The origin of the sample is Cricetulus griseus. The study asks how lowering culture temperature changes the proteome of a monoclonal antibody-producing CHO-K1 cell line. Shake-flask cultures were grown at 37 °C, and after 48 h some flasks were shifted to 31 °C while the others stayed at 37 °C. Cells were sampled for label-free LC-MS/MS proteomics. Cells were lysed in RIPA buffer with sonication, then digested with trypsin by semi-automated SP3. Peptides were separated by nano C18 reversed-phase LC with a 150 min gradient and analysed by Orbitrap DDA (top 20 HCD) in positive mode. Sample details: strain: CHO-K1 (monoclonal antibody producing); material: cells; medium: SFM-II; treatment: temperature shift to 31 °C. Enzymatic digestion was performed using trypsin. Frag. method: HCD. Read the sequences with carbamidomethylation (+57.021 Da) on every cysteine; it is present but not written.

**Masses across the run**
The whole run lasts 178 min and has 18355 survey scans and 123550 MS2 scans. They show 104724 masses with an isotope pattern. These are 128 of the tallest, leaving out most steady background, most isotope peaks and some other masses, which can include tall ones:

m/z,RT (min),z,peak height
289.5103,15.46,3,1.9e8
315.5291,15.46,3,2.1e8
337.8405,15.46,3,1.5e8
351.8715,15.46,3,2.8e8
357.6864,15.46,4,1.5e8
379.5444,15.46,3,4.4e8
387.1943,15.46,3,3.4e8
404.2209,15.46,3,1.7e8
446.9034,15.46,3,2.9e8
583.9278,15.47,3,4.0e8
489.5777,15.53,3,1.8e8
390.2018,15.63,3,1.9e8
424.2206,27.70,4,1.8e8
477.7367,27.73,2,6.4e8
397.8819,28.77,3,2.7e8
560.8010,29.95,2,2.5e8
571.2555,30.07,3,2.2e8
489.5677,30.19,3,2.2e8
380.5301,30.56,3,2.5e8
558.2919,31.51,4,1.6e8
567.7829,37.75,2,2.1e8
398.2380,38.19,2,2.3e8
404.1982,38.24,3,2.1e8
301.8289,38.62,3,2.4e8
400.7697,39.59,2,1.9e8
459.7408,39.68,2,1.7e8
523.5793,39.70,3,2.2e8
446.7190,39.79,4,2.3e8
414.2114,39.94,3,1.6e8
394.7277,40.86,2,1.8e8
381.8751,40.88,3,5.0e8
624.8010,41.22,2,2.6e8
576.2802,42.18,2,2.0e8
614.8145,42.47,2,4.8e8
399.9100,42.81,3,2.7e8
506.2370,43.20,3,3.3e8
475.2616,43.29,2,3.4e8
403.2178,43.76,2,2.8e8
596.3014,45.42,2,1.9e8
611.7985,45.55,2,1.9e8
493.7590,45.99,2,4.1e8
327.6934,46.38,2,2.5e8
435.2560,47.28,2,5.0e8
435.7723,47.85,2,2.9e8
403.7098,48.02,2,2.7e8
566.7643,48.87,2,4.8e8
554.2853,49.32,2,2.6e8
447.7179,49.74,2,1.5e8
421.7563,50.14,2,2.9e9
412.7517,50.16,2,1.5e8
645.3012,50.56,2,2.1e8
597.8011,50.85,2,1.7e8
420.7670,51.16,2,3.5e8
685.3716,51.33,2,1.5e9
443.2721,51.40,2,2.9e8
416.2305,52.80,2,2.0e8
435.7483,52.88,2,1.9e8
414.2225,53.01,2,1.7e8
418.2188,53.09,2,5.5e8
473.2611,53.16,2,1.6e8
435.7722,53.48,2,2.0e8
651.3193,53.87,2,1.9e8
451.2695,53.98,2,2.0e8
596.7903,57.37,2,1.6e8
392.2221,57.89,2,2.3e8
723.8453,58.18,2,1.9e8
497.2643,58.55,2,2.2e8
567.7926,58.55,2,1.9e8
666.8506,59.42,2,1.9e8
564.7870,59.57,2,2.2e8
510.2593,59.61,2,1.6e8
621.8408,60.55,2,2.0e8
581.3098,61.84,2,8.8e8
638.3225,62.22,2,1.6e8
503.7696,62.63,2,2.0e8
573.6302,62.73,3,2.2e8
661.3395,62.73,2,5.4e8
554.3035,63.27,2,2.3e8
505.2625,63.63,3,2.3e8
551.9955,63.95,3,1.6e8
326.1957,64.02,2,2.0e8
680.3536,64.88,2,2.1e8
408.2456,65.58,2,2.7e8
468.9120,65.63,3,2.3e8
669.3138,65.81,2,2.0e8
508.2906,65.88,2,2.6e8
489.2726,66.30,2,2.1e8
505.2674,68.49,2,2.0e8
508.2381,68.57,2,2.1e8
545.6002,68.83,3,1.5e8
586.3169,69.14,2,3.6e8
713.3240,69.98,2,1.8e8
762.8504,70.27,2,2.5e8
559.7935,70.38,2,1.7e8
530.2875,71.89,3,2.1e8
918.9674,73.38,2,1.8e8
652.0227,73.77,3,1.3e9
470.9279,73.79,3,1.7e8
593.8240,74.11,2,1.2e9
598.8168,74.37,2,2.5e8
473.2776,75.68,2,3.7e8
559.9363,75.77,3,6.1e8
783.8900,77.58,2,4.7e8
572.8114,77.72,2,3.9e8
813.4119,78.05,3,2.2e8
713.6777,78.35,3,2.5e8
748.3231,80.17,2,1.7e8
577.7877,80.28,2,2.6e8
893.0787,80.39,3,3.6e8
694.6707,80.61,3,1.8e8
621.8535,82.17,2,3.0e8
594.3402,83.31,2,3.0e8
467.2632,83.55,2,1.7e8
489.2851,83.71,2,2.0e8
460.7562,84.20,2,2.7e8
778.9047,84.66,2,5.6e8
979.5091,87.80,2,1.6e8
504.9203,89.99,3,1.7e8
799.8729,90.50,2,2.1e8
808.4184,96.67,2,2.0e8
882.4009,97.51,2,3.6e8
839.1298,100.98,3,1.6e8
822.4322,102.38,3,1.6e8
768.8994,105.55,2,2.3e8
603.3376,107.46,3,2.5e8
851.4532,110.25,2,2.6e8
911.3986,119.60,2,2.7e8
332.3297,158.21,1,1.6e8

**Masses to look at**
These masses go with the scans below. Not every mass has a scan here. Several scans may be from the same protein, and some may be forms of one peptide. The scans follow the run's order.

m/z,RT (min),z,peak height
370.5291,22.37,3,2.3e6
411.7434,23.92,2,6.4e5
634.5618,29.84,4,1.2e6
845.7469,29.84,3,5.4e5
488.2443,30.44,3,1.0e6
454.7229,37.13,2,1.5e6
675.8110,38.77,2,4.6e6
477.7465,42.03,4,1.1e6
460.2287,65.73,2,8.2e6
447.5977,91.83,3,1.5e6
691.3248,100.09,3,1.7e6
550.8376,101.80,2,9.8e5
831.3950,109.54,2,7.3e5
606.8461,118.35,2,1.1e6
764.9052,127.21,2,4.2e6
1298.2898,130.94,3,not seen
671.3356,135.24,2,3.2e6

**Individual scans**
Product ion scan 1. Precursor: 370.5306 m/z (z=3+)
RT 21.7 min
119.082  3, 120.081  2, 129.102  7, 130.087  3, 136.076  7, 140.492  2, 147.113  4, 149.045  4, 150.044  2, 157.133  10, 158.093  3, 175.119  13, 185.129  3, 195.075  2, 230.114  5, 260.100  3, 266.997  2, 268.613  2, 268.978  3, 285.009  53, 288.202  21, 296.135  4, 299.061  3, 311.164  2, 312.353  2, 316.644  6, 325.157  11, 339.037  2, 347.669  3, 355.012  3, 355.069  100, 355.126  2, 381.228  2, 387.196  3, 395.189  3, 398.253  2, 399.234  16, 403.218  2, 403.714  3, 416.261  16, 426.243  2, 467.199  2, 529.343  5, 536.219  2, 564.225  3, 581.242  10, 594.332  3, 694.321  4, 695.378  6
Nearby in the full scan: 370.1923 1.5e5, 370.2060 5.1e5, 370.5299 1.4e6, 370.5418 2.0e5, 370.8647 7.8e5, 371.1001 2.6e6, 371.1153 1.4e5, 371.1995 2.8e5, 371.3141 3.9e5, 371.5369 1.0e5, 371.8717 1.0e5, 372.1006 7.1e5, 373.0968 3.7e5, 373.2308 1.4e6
Peptide call: SAHNGNLQLR
How sure: 0.99
From: Lupus La protein homolog (Ssb, G3GU92)
Matched peaks:
- y2+, 288.202
- y3+, 416.261
- y3-NH3+, 399.234
- y1+, 175.119
- b6+, 581.242
- y4+, 529.343
- b7+, 694.321
- b3+, 296.135
- y1-NH3+, 158.093
- b7++, 347.669
- b5+, 467.199
- y3-H2O+, 398.253

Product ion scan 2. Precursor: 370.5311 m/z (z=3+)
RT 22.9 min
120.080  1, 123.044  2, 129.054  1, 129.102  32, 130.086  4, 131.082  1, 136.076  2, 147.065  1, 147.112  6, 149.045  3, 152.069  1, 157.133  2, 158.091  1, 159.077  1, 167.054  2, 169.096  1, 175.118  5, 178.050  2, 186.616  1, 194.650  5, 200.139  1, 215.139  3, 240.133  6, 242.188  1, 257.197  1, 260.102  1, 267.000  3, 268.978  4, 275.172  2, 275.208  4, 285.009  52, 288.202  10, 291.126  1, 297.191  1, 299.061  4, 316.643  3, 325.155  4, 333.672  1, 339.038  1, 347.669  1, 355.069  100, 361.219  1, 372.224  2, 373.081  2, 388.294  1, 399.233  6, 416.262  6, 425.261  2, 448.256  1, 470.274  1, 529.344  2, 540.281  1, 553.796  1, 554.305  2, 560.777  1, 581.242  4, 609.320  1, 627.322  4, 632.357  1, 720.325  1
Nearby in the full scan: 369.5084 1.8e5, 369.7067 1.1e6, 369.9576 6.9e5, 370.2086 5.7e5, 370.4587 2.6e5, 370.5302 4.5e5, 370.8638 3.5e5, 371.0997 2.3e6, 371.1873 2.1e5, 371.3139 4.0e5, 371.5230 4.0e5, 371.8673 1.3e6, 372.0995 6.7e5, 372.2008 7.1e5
The same precursor as scan 1. The peaks in common include scan 1's b6+, b7++, y1+, y2+, y3+ and y4+.
Peptide call: SAHNGNLQLR
How sure: 0.90
From: Lupus La protein homolog (Ssb, G3GU92)
Matched peaks:
- y2+, 288.202
- y3-NH3+, 399.233
- y3+, 416.262
- y1+, 175.118
- b6+, 581.242
- y4+, 529.344
- b2+, 159.077
- b7++, 347.669
- y1-NH3+, 158.091
- b6++, 291.126
- a2+, 131.082

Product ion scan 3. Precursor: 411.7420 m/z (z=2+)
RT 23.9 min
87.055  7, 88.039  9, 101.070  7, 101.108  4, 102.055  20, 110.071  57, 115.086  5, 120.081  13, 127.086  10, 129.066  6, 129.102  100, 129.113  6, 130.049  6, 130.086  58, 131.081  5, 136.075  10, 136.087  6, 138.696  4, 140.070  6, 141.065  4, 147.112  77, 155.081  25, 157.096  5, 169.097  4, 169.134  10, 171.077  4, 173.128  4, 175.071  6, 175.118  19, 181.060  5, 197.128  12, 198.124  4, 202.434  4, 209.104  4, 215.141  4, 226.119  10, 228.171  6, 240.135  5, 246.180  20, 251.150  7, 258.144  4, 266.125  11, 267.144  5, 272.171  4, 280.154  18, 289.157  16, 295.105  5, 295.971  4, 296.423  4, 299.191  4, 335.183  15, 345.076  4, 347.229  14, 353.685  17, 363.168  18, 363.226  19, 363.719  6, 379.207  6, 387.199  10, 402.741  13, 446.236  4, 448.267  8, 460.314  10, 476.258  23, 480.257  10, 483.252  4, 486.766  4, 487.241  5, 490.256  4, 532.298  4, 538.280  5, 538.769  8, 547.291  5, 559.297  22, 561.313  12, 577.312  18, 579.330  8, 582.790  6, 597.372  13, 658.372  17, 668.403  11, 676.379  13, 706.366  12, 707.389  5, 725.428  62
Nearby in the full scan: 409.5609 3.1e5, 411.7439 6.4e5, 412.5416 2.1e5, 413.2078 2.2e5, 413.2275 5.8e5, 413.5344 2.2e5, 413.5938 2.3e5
Peptide call: PGAHLTVK
How sure: 0.90
From: Heterogeneous nuclear ribonucleoprotein A1 (Hnrnpa1, A0A8C2M0H3)
Matched peaks:
- y1-H2O+, 129.102
- y1+, 147.112
- y7+, 725.428
- y1-NH3+, 130.086
- immonium H, 110.071
- b2+, 155.081
- b5+, 476.258
- b6-H2O+, 559.297
- y2+, 246.180
- y7++, 363.226
- b6-H2O++, 280.154
- b6+, 577.312
- b7-H2O+, 658.372
- b6++, 289.157
- y3+, 347.229
- b7+, 676.379
- y5+, 597.372
- p-H2O++, 402.741
- internal LT-H2O, 197.128
- y6+, 668.403
- internal GAH, 266.125
- b3+, 226.119
- y4+, 460.314
- a2+, 127.086
- a5+, 448.267
- internal HL, 251.150
- internal GA-CO, 101.070
- internal GAHL, 379.207
- internal GA, 129.066
- y2-H2O+, 228.171
- internal LT, 215.141
- internal AH, 209.104
- y5++, 299.191
- a3+, 198.124
- immonium K, 101.108

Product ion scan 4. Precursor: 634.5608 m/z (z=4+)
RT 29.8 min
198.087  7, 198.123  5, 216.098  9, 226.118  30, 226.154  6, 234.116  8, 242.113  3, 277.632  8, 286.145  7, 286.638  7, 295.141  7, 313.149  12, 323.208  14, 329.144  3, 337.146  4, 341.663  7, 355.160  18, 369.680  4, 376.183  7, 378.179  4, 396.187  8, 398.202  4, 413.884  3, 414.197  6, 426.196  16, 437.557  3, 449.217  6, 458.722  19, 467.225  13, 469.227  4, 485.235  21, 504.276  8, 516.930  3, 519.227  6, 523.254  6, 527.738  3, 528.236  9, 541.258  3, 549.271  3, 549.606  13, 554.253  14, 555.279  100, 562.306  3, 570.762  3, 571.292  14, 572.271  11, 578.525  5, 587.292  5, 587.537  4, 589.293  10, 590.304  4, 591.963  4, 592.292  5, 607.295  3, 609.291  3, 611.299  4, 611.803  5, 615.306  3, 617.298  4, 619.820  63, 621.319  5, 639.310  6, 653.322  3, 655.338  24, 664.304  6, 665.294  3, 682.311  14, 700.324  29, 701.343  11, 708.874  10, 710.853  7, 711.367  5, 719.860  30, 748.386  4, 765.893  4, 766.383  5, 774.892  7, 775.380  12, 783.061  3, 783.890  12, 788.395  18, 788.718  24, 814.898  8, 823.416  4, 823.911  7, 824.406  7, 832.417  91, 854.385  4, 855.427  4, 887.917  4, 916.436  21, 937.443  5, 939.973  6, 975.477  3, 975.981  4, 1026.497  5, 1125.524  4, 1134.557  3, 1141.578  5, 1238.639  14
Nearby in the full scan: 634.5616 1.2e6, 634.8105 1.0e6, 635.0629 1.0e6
Peptide call: ATPGASTASQPQEAPPKPAEDKKND
How sure: 0.99
From: Cleft lip and palate associated transmembrane protein 1 (Clptm1, A0A8C2LUQ0)
Matched peaks:
- y15+++, 555.279
- y15++, 832.417
- y11++, 619.820
- y13++, 719.860
- internal QP, 226.118
- y12++, 655.338
- b6+, 485.235
- y8+, 916.436
- y8++, 458.722
- internal PQE, 355.160
- y23+++, 788.395
- internal PQEA, 426.196
- internal PPK, 323.208
- y11+, 1238.639
- y10++, 571.292
- b6-H2O+, 467.225
- y14++, 783.890
- internal SQP, 313.149
- y14-NH3++, 775.380
- internal SQ, 216.098
- y4+, 504.276
- y15-NH3++ iso1, 824.406
- y3+, 376.183
- y13-H2O++, 710.853
- internal SQP-H2O, 295.141
- y14-H2O++, 774.892
- y15-NH3++, 823.911
- internal SQ-H2O, 198.087
- internal PK, 226.154
- internal PGAST, 414.197
- b8-H2O+, 639.310
- internal PQEAP, 523.254
- internal QP-CO, 198.123
- y10+, 1141.578
- y15-H2O++, 823.416
- y18++ iso1, 975.981
- b5+, 398.202
- internal PAEDK, 541.258
- y18++, 975.477
- internal QEA, 329.144

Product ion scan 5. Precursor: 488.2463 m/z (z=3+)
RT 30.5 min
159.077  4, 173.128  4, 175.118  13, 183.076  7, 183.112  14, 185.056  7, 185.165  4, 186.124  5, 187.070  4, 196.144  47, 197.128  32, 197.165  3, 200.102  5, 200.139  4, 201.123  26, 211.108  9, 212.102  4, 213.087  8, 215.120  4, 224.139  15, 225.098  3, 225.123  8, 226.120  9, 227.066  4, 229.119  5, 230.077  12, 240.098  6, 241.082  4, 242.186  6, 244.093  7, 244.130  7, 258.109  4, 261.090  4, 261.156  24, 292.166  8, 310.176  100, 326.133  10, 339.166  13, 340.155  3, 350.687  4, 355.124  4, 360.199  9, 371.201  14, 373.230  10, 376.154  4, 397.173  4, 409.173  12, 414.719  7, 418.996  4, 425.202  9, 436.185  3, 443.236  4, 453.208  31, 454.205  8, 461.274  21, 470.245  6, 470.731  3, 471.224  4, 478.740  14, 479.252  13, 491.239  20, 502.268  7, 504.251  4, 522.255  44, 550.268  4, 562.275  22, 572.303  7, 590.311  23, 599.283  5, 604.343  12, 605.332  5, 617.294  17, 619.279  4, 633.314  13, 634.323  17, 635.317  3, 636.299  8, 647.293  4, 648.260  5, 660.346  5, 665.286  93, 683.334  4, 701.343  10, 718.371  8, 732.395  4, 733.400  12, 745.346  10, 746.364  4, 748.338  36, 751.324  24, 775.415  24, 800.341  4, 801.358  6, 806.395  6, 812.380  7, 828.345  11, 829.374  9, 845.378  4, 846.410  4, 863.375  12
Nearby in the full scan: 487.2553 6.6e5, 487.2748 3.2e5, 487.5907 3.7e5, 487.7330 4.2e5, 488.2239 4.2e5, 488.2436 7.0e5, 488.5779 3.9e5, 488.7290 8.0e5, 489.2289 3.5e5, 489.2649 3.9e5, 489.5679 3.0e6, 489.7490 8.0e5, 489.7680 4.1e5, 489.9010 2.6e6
Peptide call: KIMEDQQESLNK
How sure: 0.90
From: Lupus La protein homolog (Ssb, G3GU92)
Matched peaks:
- y2+, 261.156
- y5+, 590.311
- y4+, 461.274
- b5+, 617.294
- y6-NH3+, 701.343
- b3+, 373.230
- b6+, 745.346
- y6+, 718.371
- b4+, 502.268
- y5-H2O+, 572.303
- y2-NH3+, 244.130
- y7-H2O++, 414.719
- b2+, 242.186
- b5-H2O+, 599.283
- y6-H2O++, 350.687

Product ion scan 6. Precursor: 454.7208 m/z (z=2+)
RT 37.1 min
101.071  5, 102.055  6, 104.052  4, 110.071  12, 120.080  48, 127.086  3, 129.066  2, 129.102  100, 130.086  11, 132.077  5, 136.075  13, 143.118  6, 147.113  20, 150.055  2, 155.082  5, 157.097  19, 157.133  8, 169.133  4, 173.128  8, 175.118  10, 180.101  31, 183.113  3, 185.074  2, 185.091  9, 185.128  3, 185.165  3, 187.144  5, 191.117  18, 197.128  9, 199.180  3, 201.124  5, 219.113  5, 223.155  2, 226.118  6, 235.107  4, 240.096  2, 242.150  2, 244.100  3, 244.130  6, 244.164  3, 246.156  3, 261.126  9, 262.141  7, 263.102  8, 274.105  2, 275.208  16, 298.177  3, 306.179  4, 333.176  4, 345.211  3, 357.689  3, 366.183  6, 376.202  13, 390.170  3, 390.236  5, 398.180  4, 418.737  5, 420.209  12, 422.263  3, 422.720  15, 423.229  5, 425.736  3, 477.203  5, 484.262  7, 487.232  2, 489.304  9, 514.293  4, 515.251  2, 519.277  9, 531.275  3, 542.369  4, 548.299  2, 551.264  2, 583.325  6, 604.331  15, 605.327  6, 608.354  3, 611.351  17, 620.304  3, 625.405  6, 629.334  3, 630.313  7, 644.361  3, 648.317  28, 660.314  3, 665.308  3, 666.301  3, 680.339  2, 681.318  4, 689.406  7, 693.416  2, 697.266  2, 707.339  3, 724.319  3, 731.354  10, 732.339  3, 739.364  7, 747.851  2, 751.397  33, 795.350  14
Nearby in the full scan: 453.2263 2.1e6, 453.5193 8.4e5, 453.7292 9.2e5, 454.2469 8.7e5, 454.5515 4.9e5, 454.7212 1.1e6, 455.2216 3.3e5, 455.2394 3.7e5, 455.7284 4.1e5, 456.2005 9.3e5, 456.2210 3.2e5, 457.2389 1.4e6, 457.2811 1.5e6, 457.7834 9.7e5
Peptide call: LM[Oxidation]EVSADK
How sure: 0.99
From: Lupus La protein homolog (Ssb, G3GU92)
Matched peaks:
- y1-H2O+, 129.102
- y6+, 648.317
- y1+, 147.113
- p-CH4SO++, 422.720
- y7+, 795.350
- y4+, 420.209
- y1-NH3+, 130.086
- y7-CH4SO+, 731.354
- b2+, 261.126
- b2-CH4SO+, 197.128
- y5+, 519.277
- y2+, 262.141
- y6-H2O+, 630.313
- immonium E, 102.055
- y2-H2O+, 244.130
- y7-CH4SO++, 366.183
- y7++, 398.180
- immonium M, 104.052
- y3+, 333.176
- b3+, 390.170
Further peaks fit a co-eluting peptide: GVFDVDKK (2+), giving b2+ 157.097, y2+ 275.208, y3+ 390.236, y4+ 489.304, y5+ 604.331, y6+ 751.397

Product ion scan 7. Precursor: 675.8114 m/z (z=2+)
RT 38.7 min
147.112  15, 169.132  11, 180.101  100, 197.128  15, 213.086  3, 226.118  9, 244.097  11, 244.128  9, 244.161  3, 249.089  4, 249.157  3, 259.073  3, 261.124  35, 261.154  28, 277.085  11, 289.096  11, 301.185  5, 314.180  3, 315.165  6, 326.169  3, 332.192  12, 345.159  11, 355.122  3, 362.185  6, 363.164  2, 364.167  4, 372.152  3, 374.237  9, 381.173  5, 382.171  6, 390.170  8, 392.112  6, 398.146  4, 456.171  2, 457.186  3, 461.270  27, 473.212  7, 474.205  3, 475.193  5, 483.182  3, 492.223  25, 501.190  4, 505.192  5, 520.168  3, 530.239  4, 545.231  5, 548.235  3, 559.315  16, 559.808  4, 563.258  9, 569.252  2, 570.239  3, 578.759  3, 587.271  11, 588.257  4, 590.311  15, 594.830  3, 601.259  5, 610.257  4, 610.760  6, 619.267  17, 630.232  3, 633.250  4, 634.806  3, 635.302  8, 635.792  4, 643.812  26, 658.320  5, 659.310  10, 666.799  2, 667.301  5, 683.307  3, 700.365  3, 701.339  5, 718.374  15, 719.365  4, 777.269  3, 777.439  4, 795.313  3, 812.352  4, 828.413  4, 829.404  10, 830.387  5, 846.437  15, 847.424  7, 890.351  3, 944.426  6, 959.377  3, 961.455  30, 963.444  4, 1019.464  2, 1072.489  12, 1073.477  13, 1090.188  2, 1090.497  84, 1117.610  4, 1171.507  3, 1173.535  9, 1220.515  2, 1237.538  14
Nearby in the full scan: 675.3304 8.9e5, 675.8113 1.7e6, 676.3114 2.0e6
Relative to scan 5, this peptide measures about 112.11 Da lighter. Shared peaks include that scan's y2+, y4+, y5+ and y6+. Moved by the same mass: scan 5's b3+ to 261.124 (b2+ here), b5+ to 505.192 (b4+ here), b6+ to 633.250 (b5+ here).
Peptide call: IM[Oxidation]EDQQESLNK
How sure: 0.99
From: Lupus La protein homolog (Ssb, G3GU92)
Matched peaks:
- y9+, 1090.497
- b2+, 261.124
- y8+, 961.455
- y2+, 261.154
- y4+, 461.270
- p-CH4SO++, 643.812
- y10++, 619.267
- y7+, 846.437
- y6+, 718.374
- b2-CH4SO+, 197.128
- y1+, 147.112
- y5+, 590.311
- y10+, 1237.538
- y9-NH3+, 1073.477
- y9-H2O+, 1072.489
- y10-CH4SO++, 587.271
- internal M[Oxidation]E, 277.085
- y7-NH3+, 829.404
- y3+, 374.237
- y2-NH3+, 244.128
- y10-CH4SO+, 1173.535
- b3+, 390.170
- internal SLN, 315.165
- y8-NH3+, 944.426
- y10-NH3++, 610.760
- internal M[Oxidation]ED, 392.112
- b4+, 505.192
- p-NH3++, 667.301
- y6-NH3+, 701.339
- internal M[Oxidation]E-CO, 249.089
- internal EDQQ, 501.190
- b5+, 633.250
- y7-H2O+, 828.413
- y10-H2O++, 610.257
- b3-CH4SO+, 326.169
- b3-H2O+, 372.152
- internal M[Oxidation]E-H2O, 259.073
- internal M[Oxidation]EDQ, 520.168
- b8-H2O+, 959.377
- b7+, 890.351
- y6-H2O+, 700.365
- b5-CH4SO+, 569.252
- p-H2O++, 666.799
- y10-NH3+, 1220.515

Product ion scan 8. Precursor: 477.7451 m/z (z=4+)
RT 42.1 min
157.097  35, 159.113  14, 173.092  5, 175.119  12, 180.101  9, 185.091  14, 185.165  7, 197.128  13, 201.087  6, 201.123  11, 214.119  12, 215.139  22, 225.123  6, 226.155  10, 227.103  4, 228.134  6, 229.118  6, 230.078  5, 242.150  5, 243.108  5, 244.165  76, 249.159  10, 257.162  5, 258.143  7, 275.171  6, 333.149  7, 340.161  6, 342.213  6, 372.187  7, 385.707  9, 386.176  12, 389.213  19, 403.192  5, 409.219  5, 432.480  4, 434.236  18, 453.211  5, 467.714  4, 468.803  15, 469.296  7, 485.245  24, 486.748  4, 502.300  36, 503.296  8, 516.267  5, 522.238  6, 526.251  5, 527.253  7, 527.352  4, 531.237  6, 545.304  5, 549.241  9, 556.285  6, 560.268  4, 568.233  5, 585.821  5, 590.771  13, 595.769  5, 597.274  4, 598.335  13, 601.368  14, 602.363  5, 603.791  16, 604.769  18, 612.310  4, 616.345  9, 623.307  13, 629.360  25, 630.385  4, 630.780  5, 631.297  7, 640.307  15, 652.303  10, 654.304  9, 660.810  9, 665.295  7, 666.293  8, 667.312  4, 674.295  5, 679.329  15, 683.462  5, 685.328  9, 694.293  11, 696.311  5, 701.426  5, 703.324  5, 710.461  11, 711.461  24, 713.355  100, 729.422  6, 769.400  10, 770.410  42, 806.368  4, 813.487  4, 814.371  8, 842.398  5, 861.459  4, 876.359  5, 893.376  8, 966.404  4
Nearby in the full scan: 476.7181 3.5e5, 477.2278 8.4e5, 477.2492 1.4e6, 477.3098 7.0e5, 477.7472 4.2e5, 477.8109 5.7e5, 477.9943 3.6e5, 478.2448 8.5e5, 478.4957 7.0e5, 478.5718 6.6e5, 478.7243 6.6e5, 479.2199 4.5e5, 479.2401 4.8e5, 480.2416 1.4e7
Peptide call: KNVCGDSDKGFVVINQK
How sure: 0.90
From: T-complex protein 1 subunit zeta (Cct6a, G3I2M1)
Matched peaks:
- y4+, 502.300
- y3+, 389.213
- b11++, 604.769
- y5+, 601.368
- b12++, 654.304
- y2-NH3+, 258.143
- y3-NH3+, 372.187
- y2+, 275.171
- b3+, 342.213
- b10++, 531.237
- b10-H2O++, 522.238
- b11-H2O++, 595.769
- y2-H2O+, 257.162
- b6+, 674.295
- b4-NH3++, 243.108
- b8+, 876.359

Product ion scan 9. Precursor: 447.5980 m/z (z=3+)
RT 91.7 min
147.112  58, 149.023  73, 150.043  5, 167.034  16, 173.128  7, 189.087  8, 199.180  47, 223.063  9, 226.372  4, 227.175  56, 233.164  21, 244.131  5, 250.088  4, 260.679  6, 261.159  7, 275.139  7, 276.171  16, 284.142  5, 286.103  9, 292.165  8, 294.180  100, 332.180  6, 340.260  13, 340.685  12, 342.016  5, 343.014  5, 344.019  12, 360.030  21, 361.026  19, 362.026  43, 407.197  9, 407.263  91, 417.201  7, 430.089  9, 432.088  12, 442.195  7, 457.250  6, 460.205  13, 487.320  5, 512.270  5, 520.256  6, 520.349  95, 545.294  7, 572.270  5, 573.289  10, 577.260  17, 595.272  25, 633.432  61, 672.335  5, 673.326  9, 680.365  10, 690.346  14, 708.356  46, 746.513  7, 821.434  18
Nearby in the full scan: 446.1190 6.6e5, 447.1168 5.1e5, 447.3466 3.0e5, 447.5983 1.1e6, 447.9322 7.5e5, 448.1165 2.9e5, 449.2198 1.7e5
Peptide call: YKDTSLLILFK
How sure: 0.99
From: Lupus La protein homolog (Ssb, G3GU92)
Matched peaks:
- y2+, 294.180
- y4+, 520.349
- y3+, 407.263
- y5+, 633.432
- y1+, 147.112
- internal LL, 227.175
- internal LL-CO, 199.180
- b6+, 708.356
- b5+, 595.272
- internal LF-CO, 233.164
- b7+, 821.434
- b5-H2O+, 577.260
- y2-H2O+, 276.171
- b6-H2O+, 690.346
- internal LLI, 340.260
- b3+, 407.197
- b2+, 292.165
- internal TS, 189.087
- y6+, 746.513
- b2-NH3+, 275.139
- internal LF, 261.159
- y4++, 260.679

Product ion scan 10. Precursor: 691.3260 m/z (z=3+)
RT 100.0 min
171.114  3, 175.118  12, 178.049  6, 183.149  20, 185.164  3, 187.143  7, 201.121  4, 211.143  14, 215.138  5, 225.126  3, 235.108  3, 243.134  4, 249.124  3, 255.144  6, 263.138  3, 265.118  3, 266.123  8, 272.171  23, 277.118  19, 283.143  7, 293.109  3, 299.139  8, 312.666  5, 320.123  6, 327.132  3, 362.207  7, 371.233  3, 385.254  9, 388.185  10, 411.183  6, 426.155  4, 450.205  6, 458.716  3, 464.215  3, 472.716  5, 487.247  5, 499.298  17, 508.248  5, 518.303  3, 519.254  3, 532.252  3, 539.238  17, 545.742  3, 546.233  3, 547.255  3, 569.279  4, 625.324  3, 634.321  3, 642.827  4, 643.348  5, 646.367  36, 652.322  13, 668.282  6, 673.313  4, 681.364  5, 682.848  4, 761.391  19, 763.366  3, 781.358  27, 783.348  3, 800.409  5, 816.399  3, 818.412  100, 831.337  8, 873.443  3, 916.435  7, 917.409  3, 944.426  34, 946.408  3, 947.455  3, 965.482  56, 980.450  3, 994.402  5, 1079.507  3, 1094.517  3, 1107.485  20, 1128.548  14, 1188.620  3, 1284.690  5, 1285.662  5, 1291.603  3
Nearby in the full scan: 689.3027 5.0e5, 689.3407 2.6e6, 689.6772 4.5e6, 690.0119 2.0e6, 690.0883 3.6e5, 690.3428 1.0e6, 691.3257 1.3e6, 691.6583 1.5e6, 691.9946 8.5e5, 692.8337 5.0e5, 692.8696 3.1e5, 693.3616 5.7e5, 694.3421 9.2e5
Peptide call: ICHQIEYYFGDFNLPR
How sure: 0.99
From: Lupus La protein homolog (Ssb, G3GU92)
Matched peaks:
- y7+, 818.412
- y8+, 965.482
- y5+, 646.367
- b7+, 944.426
- b6+, 781.358
- y2+, 272.171
- b8+, 1107.485
- internal LP-CO, 183.149
- y6+, 761.391
- b4+, 539.238
- y4+, 499.298
- internal LP, 211.143
- y9+, 1128.548
- b5+, 652.322
- y1+, 175.118
- y3+, 385.254
- internal YY-CO, 299.139
- internal HQ, 266.123
- a7+, 916.435
- y2-NH3+, 255.144
- b3+, 411.183
- internal FGD, 320.123
- y7-H2O+, 800.409
- internal IE-CO, 215.138
- b7++, 472.716
- internal HQIE, 508.248
- internal CHQ, 426.155
- internal IE, 243.134
- internal YY, 327.132
- y10+, 1291.603
- b8-NH3++, 545.742

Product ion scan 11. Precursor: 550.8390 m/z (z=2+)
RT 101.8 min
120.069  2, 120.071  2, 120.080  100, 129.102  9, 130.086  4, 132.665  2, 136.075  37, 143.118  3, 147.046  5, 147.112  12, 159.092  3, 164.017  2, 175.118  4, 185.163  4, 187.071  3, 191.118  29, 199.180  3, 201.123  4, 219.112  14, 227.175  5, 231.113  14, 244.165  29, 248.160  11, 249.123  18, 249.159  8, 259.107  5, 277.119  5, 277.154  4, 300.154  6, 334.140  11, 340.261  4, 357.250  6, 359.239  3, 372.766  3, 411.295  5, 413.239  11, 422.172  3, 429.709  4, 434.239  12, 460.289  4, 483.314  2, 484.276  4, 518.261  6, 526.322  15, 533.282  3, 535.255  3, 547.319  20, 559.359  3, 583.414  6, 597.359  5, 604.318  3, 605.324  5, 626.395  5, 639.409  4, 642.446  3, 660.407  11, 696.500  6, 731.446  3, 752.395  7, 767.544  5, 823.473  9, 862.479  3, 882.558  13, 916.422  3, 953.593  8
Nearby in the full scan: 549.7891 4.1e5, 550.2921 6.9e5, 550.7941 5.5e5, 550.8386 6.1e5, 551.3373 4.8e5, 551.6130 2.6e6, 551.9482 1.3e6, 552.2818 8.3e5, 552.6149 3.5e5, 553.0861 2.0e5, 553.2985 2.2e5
Peptide call: FADALLIIPK
How sure: 0.99
From: T-complex protein 1 subunit zeta (Cct6a, G3I2M1)
Matched peaks:
- immonium F, 120.080
- y2+, 244.165
- a2+, 191.118
- b2+, 219.112
- y8+, 882.558
- y1+, 147.112
- internal DALL, 413.239
- b3+, 334.140
- y1-H2O+, 129.102
- y9+, 953.593
- y3+, 357.250
- y6+, 696.500
- y5+, 583.414
- b5+, 518.261
- internal DAL, 300.154
- y7+, 767.544
- internal LL, 227.175
- internal ALLI, 411.295
- internal LLI, 340.261
- y1-NH3+, 130.086
- internal AD, 187.071
- internal LL-CO, 199.180

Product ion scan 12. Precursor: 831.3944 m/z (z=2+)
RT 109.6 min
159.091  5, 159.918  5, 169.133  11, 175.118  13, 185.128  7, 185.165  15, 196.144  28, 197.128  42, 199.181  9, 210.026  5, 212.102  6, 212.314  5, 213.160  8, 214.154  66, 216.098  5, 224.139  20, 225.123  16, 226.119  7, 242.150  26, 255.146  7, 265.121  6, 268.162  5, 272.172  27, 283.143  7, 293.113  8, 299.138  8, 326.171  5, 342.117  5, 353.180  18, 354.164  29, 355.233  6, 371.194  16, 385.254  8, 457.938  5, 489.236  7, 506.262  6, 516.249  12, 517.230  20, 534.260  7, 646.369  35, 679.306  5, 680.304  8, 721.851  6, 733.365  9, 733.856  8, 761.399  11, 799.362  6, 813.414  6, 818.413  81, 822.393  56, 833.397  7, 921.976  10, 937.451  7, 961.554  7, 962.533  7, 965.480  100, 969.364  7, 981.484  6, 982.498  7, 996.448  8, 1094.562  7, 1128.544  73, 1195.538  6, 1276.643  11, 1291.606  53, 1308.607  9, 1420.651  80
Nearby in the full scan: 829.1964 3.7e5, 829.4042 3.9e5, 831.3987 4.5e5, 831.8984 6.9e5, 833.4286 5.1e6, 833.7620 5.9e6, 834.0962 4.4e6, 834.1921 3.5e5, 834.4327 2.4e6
Compared with scan 10, the neutral mass is about 410.18 Da lighter. The peaks in common include that scan's y2+, y3+, y5+, y6+, y7+, y8+, y9+ and y10+.
Peptide call: QIEYYFGDFNLPR
How sure: 0.99
From: Lupus La protein homolog (Ssb, G3GU92)
Matched peaks:
- y8+, 965.480
- y7+, 818.413
- y11+, 1420.651
- y9+, 1128.544
- a2+, 214.154
- p-H2O++, 822.393
- y10+, 1291.606
- y5+, 646.369
- b3-NH3+, 354.164
- y2+, 272.172
- b2+, 242.150
- b4-NH3+, 517.230
- b2-H2O+, 224.139
- b3-H2O+, 353.180
- b2-NH3+, 225.123
- b3+, 371.194
- y1+, 175.118
- b4-H2O+, 516.249
- y6+, 761.399
- internal EY, 293.113
- y3+, 385.254
- y2-NH3+, 255.146
- b4+, 534.260
- a4+, 506.262
- b5-H2O+, 679.306

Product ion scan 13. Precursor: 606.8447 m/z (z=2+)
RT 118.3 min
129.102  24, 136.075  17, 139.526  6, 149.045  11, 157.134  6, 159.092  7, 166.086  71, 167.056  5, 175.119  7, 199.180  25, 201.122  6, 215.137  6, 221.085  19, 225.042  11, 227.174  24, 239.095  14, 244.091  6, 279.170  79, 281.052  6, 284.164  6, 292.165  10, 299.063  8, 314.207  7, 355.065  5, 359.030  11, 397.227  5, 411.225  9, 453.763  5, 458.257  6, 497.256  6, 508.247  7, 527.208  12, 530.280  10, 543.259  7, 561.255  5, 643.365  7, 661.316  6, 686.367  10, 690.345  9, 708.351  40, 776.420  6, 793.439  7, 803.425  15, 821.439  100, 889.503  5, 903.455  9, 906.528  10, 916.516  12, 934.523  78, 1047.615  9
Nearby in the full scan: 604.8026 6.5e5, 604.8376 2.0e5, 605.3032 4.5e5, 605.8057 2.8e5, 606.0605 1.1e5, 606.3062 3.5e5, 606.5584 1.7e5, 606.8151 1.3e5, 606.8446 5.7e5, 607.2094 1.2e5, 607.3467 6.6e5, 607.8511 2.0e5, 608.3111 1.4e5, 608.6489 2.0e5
Against scan 9, this peptide measures about 128.10 Da lighter. The peaks in common include that scan's b2+, b6+ and b7+. Shifted by that mass: scan 9's y2+ to 166.086 (y1+ here), y3+ to 279.170 (y2+ here).
Peptide call: YKDTSLLILF
How sure: 0.98
From: Lupus La protein homolog (Ssb, G3GU92)
Matched peaks:
- b7+, 821.439
- y2+, 279.170
- b8+, 934.523
- y1+, 166.086
- b6+, 708.351
- internal LL-CO, 199.180
- internal LL, 227.174
- immonium Y, 136.075
- b7-H2O+, 803.425
- b8-H2O+, 916.516
- a8+, 906.528
- b2+, 292.165
- b6-H2O+, 690.345
- b9+, 1047.615
- b7++, 411.225
- internal SLL, 314.207
- a7+, 793.439
- internal SL, 201.122

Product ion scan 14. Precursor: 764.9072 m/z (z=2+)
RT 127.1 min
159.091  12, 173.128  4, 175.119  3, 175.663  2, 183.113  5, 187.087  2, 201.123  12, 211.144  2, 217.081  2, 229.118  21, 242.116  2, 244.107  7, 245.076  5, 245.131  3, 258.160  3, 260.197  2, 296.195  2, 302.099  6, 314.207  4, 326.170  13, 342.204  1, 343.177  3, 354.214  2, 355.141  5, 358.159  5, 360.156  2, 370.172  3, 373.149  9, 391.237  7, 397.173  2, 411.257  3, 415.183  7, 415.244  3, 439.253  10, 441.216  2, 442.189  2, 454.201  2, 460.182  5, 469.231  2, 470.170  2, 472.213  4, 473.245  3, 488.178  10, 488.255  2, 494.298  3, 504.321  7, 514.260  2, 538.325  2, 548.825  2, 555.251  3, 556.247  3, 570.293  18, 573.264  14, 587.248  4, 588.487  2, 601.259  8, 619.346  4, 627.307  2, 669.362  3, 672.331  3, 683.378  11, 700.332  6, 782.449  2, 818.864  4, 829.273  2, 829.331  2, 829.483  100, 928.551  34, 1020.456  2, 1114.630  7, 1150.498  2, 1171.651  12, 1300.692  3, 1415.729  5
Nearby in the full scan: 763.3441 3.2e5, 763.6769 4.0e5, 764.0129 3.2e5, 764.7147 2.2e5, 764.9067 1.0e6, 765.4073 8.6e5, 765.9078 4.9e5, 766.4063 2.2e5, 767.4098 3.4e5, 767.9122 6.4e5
Peptide call: LDEGWVPLDIMIK
How sure: 0.99
From: Lupus La protein homolog (Ssb, G3GU92)
Matched peaks:
- y7+, 829.483
- y8+, 928.551
- b2+, 229.118
- internal PLDIM, 570.293
- a5+, 573.264
- internal PLD, 326.170
- a2+, 201.123
- immonium W, 159.091
- y10+, 1171.651
- internal PLDIMI, 683.378
- internal PLDI, 439.253
- internal DEGW, 488.178
- internal EGW, 373.149
- b5+, 601.259
- b4+, 415.183
- internal GW, 244.107
- y3+, 391.237
- y4+, 504.321
- y9+, 1114.630
- b6+, 700.332
- internal DEG, 302.099
- internal DE, 245.076
- y12+, 1415.729
- b3+, 358.159
- internal EGW-H2O, 355.141
- y5+, 619.346
- y7++, 415.244
- y11+, 1300.692
- a6+, 672.331
- internal IM, 245.131
- internal LDIM, 473.245
- internal GWV, 343.177
- internal PL, 211.144
- y2+, 260.197
- internal DE-CO, 217.081
- internal DIM, 360.156
- b4-H2O+, 397.173
- internal LDI, 342.204

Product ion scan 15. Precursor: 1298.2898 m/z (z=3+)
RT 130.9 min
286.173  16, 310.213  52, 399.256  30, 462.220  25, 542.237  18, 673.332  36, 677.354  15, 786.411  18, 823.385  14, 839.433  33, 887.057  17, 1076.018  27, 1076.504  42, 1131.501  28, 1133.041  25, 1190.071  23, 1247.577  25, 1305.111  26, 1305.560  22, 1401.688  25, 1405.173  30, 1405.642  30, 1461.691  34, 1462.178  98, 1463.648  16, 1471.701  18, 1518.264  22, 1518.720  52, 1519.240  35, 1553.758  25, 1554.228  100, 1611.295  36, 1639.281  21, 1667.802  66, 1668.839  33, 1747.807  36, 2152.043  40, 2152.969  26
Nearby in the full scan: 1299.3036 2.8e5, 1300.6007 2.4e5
Peptide call: no confident match

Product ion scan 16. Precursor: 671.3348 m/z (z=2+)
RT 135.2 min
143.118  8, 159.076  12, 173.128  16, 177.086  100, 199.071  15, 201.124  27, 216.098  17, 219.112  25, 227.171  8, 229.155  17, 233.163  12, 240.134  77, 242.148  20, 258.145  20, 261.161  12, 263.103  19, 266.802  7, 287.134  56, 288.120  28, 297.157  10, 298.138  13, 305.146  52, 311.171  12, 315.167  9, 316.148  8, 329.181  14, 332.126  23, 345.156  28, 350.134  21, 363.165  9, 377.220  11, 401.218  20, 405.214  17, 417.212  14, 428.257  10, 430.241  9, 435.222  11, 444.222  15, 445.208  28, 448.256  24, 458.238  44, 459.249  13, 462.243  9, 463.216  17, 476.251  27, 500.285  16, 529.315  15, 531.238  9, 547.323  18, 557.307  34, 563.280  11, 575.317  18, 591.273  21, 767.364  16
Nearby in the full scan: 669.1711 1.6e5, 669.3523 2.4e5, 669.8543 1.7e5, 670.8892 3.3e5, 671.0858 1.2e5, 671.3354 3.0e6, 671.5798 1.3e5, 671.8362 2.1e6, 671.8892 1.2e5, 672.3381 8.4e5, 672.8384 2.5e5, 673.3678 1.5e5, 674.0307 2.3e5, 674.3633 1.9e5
Peptide call: GSIFAVFDSIQSA
How sure: 0.99
From: Lupus La protein homolog (Ssb, G3GU92)
Matched peaks:
- y2+, 177.086
- b3-H2O+, 240.134
- y3-H2O+, 287.134
- y3+, 305.146
- b5-H2O+, 458.238
- b6-H2O+, 557.307
- y3-NH3+, 288.120
- internal SI, 201.124
- b5+, 476.251
- internal FA, 219.112
- a5+, 448.256
- internal FDS-H2O, 332.126
- internal FDS, 350.134
- internal IQ, 242.148
- b3+, 258.145
- internal FD, 263.103
- b6+, 575.317
- a6+, 547.323
- internal QS, 216.098
- b4+, 405.214
- internal FDSI, 463.216
- internal SI-CO, 173.128
- y7+, 767.364
- internal SIQ, 329.181
- internal DSI-H2O, 298.138
- internal IF, 261.161
- internal SIQ-H2O, 311.171
- internal IF-CO, 233.163
- y2-H2O+, 159.076
- a4+, 377.220
- internal DSI, 316.148

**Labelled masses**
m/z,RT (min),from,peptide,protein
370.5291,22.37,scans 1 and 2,SAHNGNLQLR,Ssb
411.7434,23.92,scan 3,PGAHLTVK,Hnrnpa1
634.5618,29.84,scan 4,ATPGASTASQPQEAPPKPAEDKKND,Clptm1
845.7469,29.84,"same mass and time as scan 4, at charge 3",ATPGASTASQPQEAPPKPAEDKKND,Clptm1
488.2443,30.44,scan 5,KIMEDQQESLNK,Ssb
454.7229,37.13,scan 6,LM[Oxidation]EVSADK,Ssb
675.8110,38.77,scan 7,IM[Oxidation]EDQQESLNK,Ssb
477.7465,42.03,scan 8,KNVCGDSDKGFVVINQK,Cct6a
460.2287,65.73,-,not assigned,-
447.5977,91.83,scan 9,YKDTSLLILFK,Ssb
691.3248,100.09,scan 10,ICHQIEYYFGDFNLPR,Ssb
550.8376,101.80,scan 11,FADALLIIPK,Cct6a
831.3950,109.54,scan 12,QIEYYFGDFNLPR,Ssb
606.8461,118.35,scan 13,YKDTSLLILF,Ssb
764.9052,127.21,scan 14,LDEGWVPLDIMIK,Ssb
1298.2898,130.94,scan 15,not assigned,-
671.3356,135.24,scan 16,GSIFAVFDSIQSA,Ssb

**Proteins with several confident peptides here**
- Scans 1, 2, 5, 6, 7, 9, 10, 12, 13, 14 and 16: 10 peptides of Lupus La protein homolog (Ssb, G3GU92). These scans cover residues 17-32, 42-54, 79-86, 152-164, 175-185, 287-296 and 316-327 of its 407 residues.
- Scans 8 and 11: 2 peptides of T-complex protein 1 subunit zeta (Cct6a, G3I2M1). These scans cover residues 279-295 and 440-449 of its 531 residues.